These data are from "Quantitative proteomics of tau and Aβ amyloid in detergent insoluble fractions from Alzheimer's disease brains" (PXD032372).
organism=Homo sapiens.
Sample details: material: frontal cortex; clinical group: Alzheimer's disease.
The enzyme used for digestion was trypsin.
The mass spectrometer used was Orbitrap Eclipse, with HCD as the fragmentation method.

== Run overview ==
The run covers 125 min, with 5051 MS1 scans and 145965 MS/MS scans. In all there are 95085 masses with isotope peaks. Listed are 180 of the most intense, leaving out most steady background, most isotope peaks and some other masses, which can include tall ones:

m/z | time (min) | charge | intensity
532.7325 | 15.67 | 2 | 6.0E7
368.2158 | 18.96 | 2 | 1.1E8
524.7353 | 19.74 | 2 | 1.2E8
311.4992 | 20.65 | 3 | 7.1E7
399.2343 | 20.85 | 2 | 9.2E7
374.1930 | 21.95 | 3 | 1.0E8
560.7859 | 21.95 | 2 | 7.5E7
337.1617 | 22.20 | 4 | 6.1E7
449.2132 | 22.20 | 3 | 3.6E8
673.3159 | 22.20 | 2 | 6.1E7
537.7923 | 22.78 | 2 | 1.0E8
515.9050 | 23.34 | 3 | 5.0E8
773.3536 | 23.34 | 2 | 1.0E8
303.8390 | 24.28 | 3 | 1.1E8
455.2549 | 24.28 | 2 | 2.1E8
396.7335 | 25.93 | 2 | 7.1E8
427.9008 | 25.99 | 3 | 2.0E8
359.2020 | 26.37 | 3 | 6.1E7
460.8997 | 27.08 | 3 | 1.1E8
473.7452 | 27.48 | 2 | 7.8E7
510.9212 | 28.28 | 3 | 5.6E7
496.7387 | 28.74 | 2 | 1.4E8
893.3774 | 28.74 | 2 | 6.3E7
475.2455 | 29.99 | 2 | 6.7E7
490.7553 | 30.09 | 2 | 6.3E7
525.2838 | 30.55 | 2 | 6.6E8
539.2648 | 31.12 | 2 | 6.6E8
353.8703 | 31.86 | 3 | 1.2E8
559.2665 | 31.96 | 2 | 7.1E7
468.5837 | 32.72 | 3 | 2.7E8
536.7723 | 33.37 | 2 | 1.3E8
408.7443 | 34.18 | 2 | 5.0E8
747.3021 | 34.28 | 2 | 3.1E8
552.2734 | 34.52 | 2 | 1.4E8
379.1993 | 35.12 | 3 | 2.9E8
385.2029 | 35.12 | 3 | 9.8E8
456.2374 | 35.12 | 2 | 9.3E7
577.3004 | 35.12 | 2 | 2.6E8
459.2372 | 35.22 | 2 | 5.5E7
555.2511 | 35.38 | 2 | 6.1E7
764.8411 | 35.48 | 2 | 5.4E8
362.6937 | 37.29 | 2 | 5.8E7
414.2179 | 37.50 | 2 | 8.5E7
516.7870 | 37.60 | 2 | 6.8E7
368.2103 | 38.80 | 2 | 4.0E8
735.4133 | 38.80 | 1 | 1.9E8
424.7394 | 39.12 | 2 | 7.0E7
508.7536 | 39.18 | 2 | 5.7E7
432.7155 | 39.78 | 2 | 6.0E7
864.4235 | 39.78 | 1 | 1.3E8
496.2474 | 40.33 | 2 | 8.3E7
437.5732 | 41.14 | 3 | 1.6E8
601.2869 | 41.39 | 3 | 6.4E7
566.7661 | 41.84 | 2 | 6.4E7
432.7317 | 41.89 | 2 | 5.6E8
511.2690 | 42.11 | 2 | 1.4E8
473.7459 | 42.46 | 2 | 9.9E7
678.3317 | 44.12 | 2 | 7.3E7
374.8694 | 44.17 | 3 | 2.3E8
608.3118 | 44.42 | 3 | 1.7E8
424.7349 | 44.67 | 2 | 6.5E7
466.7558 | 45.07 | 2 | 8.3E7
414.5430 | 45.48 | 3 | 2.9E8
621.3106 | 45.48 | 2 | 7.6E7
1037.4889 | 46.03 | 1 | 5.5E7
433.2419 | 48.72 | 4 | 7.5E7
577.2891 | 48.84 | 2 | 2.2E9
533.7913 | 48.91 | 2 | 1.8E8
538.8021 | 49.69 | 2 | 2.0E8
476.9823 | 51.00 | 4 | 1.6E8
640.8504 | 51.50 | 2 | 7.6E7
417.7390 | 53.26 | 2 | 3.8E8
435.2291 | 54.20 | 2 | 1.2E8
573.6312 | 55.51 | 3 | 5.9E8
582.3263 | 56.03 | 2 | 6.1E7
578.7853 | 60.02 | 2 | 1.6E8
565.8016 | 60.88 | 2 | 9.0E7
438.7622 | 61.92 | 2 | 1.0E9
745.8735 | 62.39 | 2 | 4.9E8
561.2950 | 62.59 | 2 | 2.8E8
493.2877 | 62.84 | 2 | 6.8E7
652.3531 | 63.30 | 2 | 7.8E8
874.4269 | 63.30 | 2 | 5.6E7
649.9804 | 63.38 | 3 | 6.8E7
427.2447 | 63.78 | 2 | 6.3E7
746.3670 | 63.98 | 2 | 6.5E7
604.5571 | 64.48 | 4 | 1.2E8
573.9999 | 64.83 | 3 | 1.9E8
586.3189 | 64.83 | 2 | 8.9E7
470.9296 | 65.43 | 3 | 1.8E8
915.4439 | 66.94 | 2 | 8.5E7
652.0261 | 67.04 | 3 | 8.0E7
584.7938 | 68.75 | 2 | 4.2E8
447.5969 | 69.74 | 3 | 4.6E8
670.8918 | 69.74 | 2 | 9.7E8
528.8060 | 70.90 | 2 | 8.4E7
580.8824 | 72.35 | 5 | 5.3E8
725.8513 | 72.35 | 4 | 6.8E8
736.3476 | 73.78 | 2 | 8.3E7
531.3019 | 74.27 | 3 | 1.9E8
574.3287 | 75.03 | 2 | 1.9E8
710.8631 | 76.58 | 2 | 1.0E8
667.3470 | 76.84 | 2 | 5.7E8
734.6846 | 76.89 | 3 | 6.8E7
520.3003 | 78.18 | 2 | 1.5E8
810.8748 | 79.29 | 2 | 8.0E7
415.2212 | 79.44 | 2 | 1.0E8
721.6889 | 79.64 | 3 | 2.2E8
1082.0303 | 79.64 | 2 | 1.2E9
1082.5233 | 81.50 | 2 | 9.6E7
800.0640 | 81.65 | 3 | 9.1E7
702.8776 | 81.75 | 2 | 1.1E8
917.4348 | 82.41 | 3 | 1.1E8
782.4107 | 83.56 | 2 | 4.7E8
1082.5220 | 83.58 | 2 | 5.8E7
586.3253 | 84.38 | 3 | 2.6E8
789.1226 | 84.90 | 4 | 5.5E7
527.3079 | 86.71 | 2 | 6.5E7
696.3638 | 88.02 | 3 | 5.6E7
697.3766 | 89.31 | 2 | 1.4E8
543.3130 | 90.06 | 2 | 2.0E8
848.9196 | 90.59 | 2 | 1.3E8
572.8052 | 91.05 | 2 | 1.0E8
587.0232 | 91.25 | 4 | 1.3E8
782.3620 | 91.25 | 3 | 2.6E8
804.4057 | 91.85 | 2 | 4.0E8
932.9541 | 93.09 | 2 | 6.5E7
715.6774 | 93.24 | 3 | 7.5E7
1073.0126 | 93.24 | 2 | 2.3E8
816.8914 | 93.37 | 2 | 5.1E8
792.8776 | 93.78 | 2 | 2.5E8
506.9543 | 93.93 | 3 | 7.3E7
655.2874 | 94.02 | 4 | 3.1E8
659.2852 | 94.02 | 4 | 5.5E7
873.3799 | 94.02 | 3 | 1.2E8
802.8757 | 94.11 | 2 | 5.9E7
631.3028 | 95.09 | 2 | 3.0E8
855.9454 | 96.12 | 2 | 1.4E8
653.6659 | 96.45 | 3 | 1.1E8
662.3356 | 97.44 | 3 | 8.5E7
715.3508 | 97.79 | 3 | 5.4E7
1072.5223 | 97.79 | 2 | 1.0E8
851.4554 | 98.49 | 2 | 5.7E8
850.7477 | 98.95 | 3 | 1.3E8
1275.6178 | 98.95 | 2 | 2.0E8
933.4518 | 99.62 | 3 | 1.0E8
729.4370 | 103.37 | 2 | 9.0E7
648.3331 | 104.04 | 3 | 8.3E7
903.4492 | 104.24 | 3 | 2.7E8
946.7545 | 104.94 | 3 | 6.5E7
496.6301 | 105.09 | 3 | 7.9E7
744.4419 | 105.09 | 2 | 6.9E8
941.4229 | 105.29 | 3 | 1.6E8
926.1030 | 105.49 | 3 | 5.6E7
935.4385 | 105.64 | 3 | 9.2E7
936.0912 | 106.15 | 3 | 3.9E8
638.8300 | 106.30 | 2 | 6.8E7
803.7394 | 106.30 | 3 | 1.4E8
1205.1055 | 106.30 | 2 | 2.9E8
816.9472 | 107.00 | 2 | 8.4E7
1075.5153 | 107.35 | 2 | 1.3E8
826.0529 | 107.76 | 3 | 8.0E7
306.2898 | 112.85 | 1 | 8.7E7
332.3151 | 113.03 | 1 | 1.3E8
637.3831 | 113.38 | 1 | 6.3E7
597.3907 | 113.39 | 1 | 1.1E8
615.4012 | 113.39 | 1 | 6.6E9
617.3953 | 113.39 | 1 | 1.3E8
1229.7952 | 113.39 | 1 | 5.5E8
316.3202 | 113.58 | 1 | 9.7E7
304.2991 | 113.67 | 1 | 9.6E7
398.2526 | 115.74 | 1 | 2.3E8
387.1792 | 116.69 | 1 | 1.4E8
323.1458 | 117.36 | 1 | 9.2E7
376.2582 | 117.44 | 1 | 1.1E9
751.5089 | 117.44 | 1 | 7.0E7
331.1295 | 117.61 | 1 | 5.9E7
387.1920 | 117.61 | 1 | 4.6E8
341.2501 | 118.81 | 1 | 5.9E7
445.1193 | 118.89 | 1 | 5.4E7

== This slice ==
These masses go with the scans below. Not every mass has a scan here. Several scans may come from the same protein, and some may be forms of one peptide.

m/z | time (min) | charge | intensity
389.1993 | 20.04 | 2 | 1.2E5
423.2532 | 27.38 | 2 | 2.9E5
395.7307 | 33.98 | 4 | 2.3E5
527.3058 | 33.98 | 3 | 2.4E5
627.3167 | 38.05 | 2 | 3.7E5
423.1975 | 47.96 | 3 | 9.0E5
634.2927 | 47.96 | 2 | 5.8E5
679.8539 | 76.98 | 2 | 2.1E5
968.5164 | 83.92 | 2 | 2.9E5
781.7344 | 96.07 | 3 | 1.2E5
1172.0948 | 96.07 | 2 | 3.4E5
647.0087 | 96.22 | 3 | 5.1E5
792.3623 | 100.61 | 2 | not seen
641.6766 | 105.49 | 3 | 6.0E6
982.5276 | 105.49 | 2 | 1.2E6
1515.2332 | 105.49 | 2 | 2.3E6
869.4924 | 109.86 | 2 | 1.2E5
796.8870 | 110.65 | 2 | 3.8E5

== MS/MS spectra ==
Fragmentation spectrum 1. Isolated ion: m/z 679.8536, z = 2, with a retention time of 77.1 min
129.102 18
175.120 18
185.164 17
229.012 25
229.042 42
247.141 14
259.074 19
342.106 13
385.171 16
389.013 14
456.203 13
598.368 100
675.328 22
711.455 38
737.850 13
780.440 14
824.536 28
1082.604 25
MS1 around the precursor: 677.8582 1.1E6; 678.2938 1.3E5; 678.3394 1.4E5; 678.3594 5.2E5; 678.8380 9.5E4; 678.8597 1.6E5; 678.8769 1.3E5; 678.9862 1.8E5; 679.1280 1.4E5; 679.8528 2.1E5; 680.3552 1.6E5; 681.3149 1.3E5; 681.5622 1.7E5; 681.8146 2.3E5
Peptide call: EM[Oxidation]EELIPLVNR
Probability: 0.99
Alternative assignments: none in contention
From: Dynamin-3 (DNM3, Q9UQ16)
Fragment ions: 175.120 -> y1, 259.074 -> b2-H2O, 598.368 -> y5, 711.455 -> y6, 824.536 -> y7, 1082.604 -> y9

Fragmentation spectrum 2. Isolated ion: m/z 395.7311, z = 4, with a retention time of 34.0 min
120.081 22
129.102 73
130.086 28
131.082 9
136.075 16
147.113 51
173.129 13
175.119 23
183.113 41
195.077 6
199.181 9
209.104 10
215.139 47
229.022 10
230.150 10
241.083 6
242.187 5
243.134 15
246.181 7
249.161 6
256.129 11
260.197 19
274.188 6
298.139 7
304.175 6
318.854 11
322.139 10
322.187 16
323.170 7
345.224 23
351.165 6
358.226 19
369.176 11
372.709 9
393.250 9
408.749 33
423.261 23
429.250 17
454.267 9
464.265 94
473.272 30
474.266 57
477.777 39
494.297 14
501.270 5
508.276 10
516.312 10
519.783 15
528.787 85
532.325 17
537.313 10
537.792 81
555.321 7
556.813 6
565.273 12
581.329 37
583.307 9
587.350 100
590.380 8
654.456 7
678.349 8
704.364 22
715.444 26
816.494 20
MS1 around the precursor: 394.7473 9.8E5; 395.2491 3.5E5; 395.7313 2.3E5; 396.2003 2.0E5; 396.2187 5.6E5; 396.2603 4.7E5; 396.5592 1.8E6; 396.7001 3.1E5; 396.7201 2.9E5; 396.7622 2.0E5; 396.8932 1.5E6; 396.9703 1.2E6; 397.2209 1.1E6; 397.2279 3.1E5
Peptide call: RPTLSAPLARPTSGR
Probability: 0.90
Alternative assignments: none in contention
From: Dynamin-3 (DNM3, Q9UQ16)
Fragment ions: 175.119 -> y1, 318.854 -> y9 3+, 372.709 -> y7 2+, 429.250 -> y8 2+, 454.267 -> b9 2+, 477.777 -> y9 2+, 532.325 -> b10 2+, 537.313 -> b5-H2O, 555.321 -> b5, 556.813 -> y11 2+
Probable second peptide in the scan: LEETKLEAVR, charge 3, m/z 396.56; its peaks: 243.134 -> b2, 274.188 -> y2, 345.224 -> y3, 474.266 -> y4, 587.350 -> y5, 715.444 -> y6, 816.494 -> y7

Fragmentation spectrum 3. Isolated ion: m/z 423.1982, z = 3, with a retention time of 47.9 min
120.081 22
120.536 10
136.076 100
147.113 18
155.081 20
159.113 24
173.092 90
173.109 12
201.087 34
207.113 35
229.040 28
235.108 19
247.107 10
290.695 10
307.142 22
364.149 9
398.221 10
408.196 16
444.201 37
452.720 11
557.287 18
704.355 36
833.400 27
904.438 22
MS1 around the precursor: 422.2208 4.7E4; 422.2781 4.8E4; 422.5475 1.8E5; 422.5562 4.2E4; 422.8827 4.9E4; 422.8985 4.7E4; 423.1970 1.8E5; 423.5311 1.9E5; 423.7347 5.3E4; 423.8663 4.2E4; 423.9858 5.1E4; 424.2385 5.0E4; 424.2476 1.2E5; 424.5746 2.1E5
Peptide call: AEYAEFLHC[Carbamidomethyl]K
Probability: 0.99
Alternative assignments: none in contention
From: Dynamin-3 (DNM3, Q9UQ16)
Fragment ions: 120.081 -> immonium F, 136.076 -> immonium Y, 147.113 -> y1, 173.092 -> a2, 201.087 -> b2, 207.113 -> YA-CO internal, 235.108 -> YA internal, 307.142 -> y2, 364.149 -> b3, 398.221 -> FLH internal, 408.196 -> y6-H2O 2+, 444.201 -> y3, 452.720 -> y7 2+, 557.287 -> y4, 704.355 -> y5, 833.400 -> y6, 904.438 -> y7

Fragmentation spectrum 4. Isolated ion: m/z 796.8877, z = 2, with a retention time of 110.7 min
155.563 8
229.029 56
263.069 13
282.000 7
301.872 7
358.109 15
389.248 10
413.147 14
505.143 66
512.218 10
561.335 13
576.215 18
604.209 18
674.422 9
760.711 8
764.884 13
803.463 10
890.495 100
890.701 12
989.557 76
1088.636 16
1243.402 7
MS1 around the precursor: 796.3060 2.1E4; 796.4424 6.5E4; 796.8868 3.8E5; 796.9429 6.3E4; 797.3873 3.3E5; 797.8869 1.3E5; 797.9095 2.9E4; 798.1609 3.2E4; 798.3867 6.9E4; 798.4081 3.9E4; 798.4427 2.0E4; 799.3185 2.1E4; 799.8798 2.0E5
Peptide call: C[Pyro-carbamidomethyl]VDM[Oxidation]VVSELTATIR
Probability: 0.70
Alternative assignments: anything else (0.30)
From: a variant or close relative of Dynamin-1 (DNM1, Q05193), if the peptide is right
Fragment ions: 263.069 -> DM[Oxidation] internal, 358.109 -> b3, 389.248 -> y3, 505.143 -> b4, 561.335 -> y5, 576.215 -> a5, 604.209 -> b5, 674.422 -> y6, 764.884 -> precursor-CH4SO 2+, 803.463 -> y7, 890.495 -> y8, 989.557 -> y9, 1088.636 -> y10

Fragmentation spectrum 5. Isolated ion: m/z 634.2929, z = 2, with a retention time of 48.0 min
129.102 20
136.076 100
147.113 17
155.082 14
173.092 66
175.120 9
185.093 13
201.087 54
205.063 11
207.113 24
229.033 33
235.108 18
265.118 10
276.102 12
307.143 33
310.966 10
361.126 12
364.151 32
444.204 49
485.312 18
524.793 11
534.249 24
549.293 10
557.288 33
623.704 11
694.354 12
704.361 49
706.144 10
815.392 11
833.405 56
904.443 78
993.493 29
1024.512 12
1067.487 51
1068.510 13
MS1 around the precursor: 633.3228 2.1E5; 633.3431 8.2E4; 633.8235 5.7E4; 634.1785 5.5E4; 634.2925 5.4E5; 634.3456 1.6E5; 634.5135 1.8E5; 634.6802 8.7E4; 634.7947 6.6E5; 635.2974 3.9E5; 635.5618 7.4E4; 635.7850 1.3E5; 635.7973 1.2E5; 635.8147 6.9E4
The same neutral mass as scan 3, at another charge and at about the same time. The peaks in common include that scan's b3, y1, y2, y3, y4, y5, y6 and y7.
Peptide call: AEYAEFLHC[Carbamidomethyl]K
Probability: 0.99
Alternative assignments: none in contention
From: Dynamin-3 (DNM3, Q9UQ16)
Fragment ions: 129.102 -> y1-H2O, 136.076 -> immonium Y, 147.113 -> y1, 173.092 -> a2, 201.087 -> b2, 207.113 -> YA-CO internal, 235.108 -> YA internal, 307.143 -> y2, 364.151 -> b3, 444.204 -> y3, 534.249 -> y8 2+, 557.288 -> y4, 704.361 -> y5, 815.392 -> y6-H2O, 833.405 -> y6, 904.443 -> y7, 1067.487 -> y8

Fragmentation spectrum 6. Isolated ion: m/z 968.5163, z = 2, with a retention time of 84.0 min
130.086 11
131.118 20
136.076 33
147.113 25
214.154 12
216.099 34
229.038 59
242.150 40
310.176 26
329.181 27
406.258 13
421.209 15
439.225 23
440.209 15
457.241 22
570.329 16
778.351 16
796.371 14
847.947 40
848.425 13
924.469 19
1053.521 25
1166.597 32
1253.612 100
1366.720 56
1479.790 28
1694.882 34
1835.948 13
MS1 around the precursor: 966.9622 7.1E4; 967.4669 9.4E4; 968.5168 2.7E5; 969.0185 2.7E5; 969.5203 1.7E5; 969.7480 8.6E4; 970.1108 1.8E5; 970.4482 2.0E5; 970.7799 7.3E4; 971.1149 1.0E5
Peptide call: LQSQLLSLEKEVEEYK
Probability: 0.50
Alternative assignments: LQSQLLSIEKEVEEYK (0.50)
Leucine and isoleucine cannot be told apart here.
From: Dynamin-1 (DNM1, Q05193) (or a close relative)
Fragment ions for the leading candidate: 130.086 -> y1-NH3, 136.076 -> immonium Y, 147.113 -> y1, 214.154 -> a2, 216.099 -> QS internal, 242.150 -> b2, 310.176 -> y2, 329.181 -> b3, 421.209 -> y3-H2O, 439.225 -> y3, 440.209 -> b4-NH3, 457.241 -> b4, 570.329 -> b5, 778.351 -> y6-H2O, 796.371 -> y6, 847.947 -> y14 2+, 924.469 -> y7, 1053.521 -> y8, 1166.597 -> y9, 1253.612 -> y10, 1366.720 -> y11, 1479.790 -> y12, 1694.882 -> y14

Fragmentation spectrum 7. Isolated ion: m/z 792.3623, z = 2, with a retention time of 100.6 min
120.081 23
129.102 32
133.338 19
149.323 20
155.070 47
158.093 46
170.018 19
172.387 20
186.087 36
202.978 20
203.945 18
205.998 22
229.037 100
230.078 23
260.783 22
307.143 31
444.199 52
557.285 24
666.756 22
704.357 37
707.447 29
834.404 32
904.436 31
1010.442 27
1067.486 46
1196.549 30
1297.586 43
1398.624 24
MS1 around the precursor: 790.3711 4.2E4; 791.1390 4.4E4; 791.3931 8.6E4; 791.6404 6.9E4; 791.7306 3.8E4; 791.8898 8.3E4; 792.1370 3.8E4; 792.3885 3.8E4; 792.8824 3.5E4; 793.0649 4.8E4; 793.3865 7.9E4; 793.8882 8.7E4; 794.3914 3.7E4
Peptide call: NATTEYAEFLHC[Carbamidomethyl]K
Probability: 0.99
Alternative assignments: none in contention
From: Dynamin-1 (DNM1, Q05193)
Fragment ions: 120.081 -> immonium F, 129.102 -> y1-H2O, 158.093 -> a2, 186.087 -> b2, 307.143 -> y2, 444.199 -> y3, 557.285 -> y4, 704.357 -> y5, 904.436 -> y7, 1067.486 -> y8, 1196.549 -> y9, 1297.586 -> y10, 1398.624 -> y11

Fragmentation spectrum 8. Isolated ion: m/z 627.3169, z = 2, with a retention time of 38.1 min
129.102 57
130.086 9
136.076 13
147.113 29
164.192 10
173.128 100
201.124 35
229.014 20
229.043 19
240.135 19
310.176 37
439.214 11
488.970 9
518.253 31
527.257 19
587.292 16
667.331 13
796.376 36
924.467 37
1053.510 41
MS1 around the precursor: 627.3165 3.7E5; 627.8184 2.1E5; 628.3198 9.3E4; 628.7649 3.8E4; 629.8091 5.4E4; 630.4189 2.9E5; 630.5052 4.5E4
Peptide call: SLEKEVEEYK
Probability: 0.50
Alternative assignments: SIEKEVEEYK (0.50)
Leucine and isoleucine cannot be told apart here.
From: Dynamin-1 (DNM1, Q05193) (or a close relative)
Fragment ions for the leading candidate: 129.102 -> y1-H2O, 130.086 -> y1-NH3, 136.076 -> immonium Y, 147.113 -> y1, 173.128 -> a2, 201.124 -> b2, 310.176 -> y2, 439.214 -> y3, 518.253 -> y8-H2O 2+, 527.257 -> y8 2+, 667.331 -> y5, 796.376 -> y6, 924.467 -> y7, 1053.510 -> y8

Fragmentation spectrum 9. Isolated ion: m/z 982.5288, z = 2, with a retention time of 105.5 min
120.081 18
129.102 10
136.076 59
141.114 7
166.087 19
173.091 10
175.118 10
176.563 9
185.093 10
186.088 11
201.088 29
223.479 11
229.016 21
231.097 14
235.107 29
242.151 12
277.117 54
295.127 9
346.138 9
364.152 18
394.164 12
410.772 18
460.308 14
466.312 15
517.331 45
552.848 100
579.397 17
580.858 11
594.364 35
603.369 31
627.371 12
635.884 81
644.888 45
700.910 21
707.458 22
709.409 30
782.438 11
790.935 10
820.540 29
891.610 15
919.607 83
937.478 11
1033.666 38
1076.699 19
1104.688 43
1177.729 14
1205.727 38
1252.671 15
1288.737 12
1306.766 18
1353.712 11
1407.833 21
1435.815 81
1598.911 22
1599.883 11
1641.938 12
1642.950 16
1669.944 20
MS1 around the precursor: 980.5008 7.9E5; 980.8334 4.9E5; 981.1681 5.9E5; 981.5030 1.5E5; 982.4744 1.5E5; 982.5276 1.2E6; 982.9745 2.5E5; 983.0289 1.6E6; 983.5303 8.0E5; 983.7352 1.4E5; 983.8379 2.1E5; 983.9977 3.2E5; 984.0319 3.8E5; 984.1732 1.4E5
Peptide call: RPLVLQLVNATTEYAEF
Probability: 0.99
Alternative assignments: none in contention
From: Dynamin-1 (DNM1, Q05193)
Fragment ions: 120.081 -> immonium F, 136.076 -> immonium Y, 166.087 -> y1, 173.091 -> AT internal, 186.088 -> NA internal, 201.088 -> AE internal, 231.097 -> TE internal, 235.107 -> YA internal, 242.151 -> LQ internal, 277.117 -> y2-H2O, 295.127 -> y2, 346.138 -> EYA-H2O internal, 364.152 -> EYA internal, 394.164 -> TEY internal, 460.308 -> b8 2+, 466.312 -> b4, 517.331 -> b9 2+, 552.848 -> b10 2+, 579.397 -> b5, 594.364 -> b11-H2O 2+, 603.369 -> b11 2+, 644.888 -> b12-H2O 2+, 707.458 -> b6, 709.409 -> b13-H2O 2+, 790.935 -> b14-H2O 2+, 820.540 -> b7, 891.610 -> a8, 919.607 -> b8, 1033.666 -> b9, 1076.699 -> a10, 1104.688 -> b10, 1205.727 -> b11, 1306.766 -> b12, 1407.833 -> a13, 1435.815 -> b13, 1598.911 -> b14, 1641.938 -> a15, 1642.950 -> a15 M+1, 1669.944 -> b15

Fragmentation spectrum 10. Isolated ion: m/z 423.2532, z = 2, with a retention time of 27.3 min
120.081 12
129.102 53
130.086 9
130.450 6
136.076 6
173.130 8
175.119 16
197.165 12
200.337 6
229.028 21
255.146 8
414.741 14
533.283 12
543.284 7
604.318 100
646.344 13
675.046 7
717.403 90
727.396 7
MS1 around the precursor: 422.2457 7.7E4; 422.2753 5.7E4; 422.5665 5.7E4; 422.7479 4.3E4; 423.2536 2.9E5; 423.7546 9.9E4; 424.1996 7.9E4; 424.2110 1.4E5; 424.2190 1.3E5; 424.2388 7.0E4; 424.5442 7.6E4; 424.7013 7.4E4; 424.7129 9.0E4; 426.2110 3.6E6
Peptide call: KLANFPR
Probability: 0.98
Alternative assignments: none in contention
From: Dynamin-3 (DNM3, Q9UQ16)
Fragment ions: 120.081 -> immonium F, 175.119 -> y1, 255.146 -> y2-NH3, 414.741 -> precursor-NH3 2+, 533.283 -> y4, 604.318 -> y5, 717.403 -> y6

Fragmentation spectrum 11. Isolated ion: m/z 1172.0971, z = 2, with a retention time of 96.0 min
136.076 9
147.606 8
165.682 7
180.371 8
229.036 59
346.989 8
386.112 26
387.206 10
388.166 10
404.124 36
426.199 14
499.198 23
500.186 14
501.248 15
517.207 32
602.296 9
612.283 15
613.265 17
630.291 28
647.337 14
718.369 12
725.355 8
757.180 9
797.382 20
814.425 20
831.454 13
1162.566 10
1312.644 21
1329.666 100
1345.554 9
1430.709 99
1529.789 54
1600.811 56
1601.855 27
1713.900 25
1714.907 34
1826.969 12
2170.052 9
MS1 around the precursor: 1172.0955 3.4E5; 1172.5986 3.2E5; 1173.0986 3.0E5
Peptide call: ENC[Carbamidomethyl]LILAVTPANTDLANSDALK
Probability: 0.90
Alternative assignments: none in contention
From: Dynamin-3 (DNM3, Q9UQ16)
Fragment ions: 386.112 -> b3-H2O, 387.206 -> C[Carbamidomethyl]LI internal, 388.166 -> NC[Carbamidomethyl]L internal, 404.124 -> b3, 499.198 -> b4-H2O, 500.186 -> b4-NH3, 501.248 -> NC[Carbamidomethyl]LI internal, 517.207 -> b4, 602.296 -> a5, 612.283 -> b5-H2O, 613.265 -> b5-NH3, 630.291 -> b5, 647.337 -> y6, 718.369 -> y7, 725.355 -> b6-H2O, 797.382 -> b7-NH3, 814.425 -> b7, 831.454 -> y8, 1312.644 -> y13-NH3, 1329.666 -> y13, 1430.709 -> y14, 1529.789 -> y15, 1600.811 -> y16, 1713.900 -> y17, 1714.907 -> y17 M+1, 1826.969 -> y18

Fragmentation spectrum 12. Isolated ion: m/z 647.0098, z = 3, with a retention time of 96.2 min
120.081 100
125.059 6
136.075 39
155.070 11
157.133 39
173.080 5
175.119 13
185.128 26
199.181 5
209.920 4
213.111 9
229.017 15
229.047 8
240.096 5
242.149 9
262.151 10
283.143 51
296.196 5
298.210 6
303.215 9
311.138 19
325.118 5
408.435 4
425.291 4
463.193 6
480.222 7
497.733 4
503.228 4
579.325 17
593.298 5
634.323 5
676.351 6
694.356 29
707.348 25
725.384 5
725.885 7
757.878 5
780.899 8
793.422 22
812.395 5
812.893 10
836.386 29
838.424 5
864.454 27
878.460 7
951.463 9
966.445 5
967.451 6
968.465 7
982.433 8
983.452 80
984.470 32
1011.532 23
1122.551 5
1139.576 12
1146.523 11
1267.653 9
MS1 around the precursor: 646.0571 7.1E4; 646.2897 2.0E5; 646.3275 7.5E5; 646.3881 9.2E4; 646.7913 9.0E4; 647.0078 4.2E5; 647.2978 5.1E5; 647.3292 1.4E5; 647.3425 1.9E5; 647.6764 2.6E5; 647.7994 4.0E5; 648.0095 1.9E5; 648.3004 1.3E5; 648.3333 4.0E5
Peptide call: ALLQM[Oxidation]VQQFAVDFEKR
Probability: 0.99
Alternative assignments: none in contention
From: Dynamin-1 (DNM1, Q05193) (or a close relative)
Fragment ions: 120.081 -> immonium F, 157.133 -> a2, 175.119 -> y1, 185.128 -> b2, 242.149 -> LQ internal, 298.210 -> b3, 303.215 -> y2, 503.228 -> QM[Oxidation]VQ internal, 579.325 -> y4, 634.323 -> y10 2+, 676.351 -> y5-H2O, 694.356 -> y5, 793.422 -> y6, 812.395 -> y13-H2O 2+, 812.893 -> y13-NH3 2+, 864.454 -> y7, 1011.532 -> y8, 1122.551 -> y9-NH3, 1139.576 -> y9, 1267.653 -> y10

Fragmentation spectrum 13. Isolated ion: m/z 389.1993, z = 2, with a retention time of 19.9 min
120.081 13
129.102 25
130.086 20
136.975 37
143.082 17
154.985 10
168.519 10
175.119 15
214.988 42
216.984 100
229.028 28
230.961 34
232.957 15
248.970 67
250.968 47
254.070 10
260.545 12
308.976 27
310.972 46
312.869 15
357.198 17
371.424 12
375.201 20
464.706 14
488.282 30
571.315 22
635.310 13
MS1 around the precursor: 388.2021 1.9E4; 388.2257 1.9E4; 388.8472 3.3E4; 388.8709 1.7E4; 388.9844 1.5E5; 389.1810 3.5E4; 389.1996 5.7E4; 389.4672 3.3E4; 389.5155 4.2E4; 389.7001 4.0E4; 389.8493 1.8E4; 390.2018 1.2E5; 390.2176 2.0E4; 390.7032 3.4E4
Peptide call: AAM[Oxidation]LAER
Probability: 0.90
Alternative assignments: none in contention
From: Dynamin-3 (DNM3, Q9UQ16)
Fragment ions: 143.082 -> b2, 175.119 -> y1, 357.198 -> precursor-CH4SO 2+, 375.201 -> y3, 488.282 -> y4, 635.310 -> y5

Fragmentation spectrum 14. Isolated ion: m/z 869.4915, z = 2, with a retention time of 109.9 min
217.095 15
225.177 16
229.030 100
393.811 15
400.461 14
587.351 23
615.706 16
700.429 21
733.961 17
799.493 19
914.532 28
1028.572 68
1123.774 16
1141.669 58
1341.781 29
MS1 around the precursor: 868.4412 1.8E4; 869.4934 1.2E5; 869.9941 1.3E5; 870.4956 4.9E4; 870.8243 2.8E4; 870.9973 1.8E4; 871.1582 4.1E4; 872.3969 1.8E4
Peptide call: LGPESLINDVLAELVR
Probability: 0.90
Alternative assignments: none in contention
From: Probable ribonuclease ZC3H12B (ZC3H12B, Q5HYM0)
Fragment ions: 587.351 -> y5, 700.429 -> y6, 799.493 -> y7, 914.532 -> y8, 1028.572 -> y9, 1141.669 -> y10, 1341.781 -> y12

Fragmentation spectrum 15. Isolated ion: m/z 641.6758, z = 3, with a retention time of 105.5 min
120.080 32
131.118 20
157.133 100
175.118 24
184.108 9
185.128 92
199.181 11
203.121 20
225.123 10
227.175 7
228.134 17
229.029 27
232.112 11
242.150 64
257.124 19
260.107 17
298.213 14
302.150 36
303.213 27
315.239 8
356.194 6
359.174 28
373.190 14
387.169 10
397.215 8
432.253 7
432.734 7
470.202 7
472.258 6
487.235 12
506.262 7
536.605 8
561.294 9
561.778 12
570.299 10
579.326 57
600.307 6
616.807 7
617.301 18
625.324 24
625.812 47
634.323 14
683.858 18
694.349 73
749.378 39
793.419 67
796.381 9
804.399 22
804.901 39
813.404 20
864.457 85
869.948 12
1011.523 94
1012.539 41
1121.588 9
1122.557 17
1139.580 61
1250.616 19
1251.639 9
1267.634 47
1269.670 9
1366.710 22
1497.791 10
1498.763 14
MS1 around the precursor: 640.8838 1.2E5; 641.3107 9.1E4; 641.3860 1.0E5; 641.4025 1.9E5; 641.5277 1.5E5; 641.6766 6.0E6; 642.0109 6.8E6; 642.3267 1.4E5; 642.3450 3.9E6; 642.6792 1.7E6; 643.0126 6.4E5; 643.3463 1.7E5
Compared with scan 12, the neutral mass is about 16.00 Da lighter. Recurring here: scan 12's y4, y5, y6, y7, y8, y9, y10 and y10 2+.
Peptide call: ALLQMVQQFAVDFEKR
Probability: 0.99
Alternative assignments: none in contention
From: Dynamin-1 (DNM1, Q05193) (or a close relative)
Fragment ions: 120.080 -> immonium F, 157.133 -> a2, 175.118 -> y1, 185.128 -> b2, 199.181 -> LL-CO internal, 227.175 -> LL internal, 228.134 -> VQ internal, 232.112 -> QM-CO internal, 242.150 -> LQ internal, 257.124 -> QQ internal, 260.107 -> QM internal, 298.213 -> b3, 303.213 -> y2, 356.194 -> VQQ internal, 359.174 -> QMV internal, 373.190 -> LQM internal, 397.215 -> y6 2+, 432.253 -> y3, 432.734 -> y7 2+, 472.258 -> LQMV internal, 487.235 -> QMVQ internal, 506.262 -> y8 2+, 561.294 -> y9-H2O 2+, 561.778 -> y9-NH3 2+, 570.299 -> y9 2+, 579.326 -> y4, 625.324 -> y10-H2O 2+, 625.812 -> y10-NH3 2+, 634.323 -> y10 2+, 683.858 -> y11 2+, 694.349 -> y5, 749.378 -> y12 2+, 793.419 -> y6, 804.399 -> y13-H2O 2+, 804.901 -> y13-NH3 2+, 813.404 -> y13 2+, 864.457 -> y7, 869.948 -> y14 2+, 1011.523 -> y8, 1122.557 -> y9-NH3, 1139.580 -> y9, 1250.616 -> y10-NH3, 1267.634 -> y10, 1366.710 -> y11

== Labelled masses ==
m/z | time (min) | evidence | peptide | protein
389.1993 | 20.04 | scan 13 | AAM[Oxidation]LAER | DNM3
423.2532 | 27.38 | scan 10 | KLANFPR | DNM3
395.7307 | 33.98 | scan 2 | RPTLSAPLARPTSGR | DNM3
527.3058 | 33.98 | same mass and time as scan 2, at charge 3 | RPTLSAPLARPTSGR | DNM3
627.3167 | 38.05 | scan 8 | SLEKEVEEYK (I or L uncertain) | DNM1 (or a close relative)
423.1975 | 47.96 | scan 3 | AEYAEFLHC[Carbamidomethyl]K | DNM3
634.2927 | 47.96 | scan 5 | AEYAEFLHC[Carbamidomethyl]K | DNM3
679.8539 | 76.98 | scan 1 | EM[Oxidation]EELIPLVNR | DNM3
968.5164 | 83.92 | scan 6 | LQSQLLSLEKEVEEYK (I or L uncertain) | DNM1 (or a close relative)
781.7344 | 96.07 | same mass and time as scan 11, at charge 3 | ENC[Carbamidomethyl]LILAVTPANTDLANSDALK | DNM3
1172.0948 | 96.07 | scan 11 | ENC[Carbamidomethyl]LILAVTPANTDLANSDALK | DNM3
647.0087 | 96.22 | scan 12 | ALLQM[Oxidation]VQQFAVDFEKR | DNM1 (or a close relative)
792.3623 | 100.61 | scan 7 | NATTEYAEFLHC[Carbamidomethyl]K | DNM1
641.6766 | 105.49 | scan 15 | ALLQMVQQFAVDFEKR | DNM1 (or a close relative)
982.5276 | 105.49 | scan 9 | RPLVLQLVNATTEYAEF | DNM1
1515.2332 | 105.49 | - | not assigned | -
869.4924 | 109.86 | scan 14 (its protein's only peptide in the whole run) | LGPESLINDVLAELVR | ZC3H12B (rests on one peptide)
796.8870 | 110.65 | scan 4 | C[Pyro-carbamidomethyl]VDM[Oxidation]VVSELTATIR (uncertain) | a variant or close relative of DNM1, if the peptide is right

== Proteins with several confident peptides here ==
- Scans 1, 2, 3, 5, 10, 11 and 13: 6 peptides of Dynamin-3 (DNM3, Q9UQ16). These scans cover residues 5-15, 78-87, 167-188, 250-256, 445-451 and 779-793 of its 869 residues.
- Scans 6, 7, 8, 9, 12 and 15: 5 peptides of Dynamin-1 (DNM1, Q05193). These scans cover residues 67-87, 300-315 and 328-343 of its 864 residues. 3 of the peptides could also come from a close relative. Scan 4 may belong here too.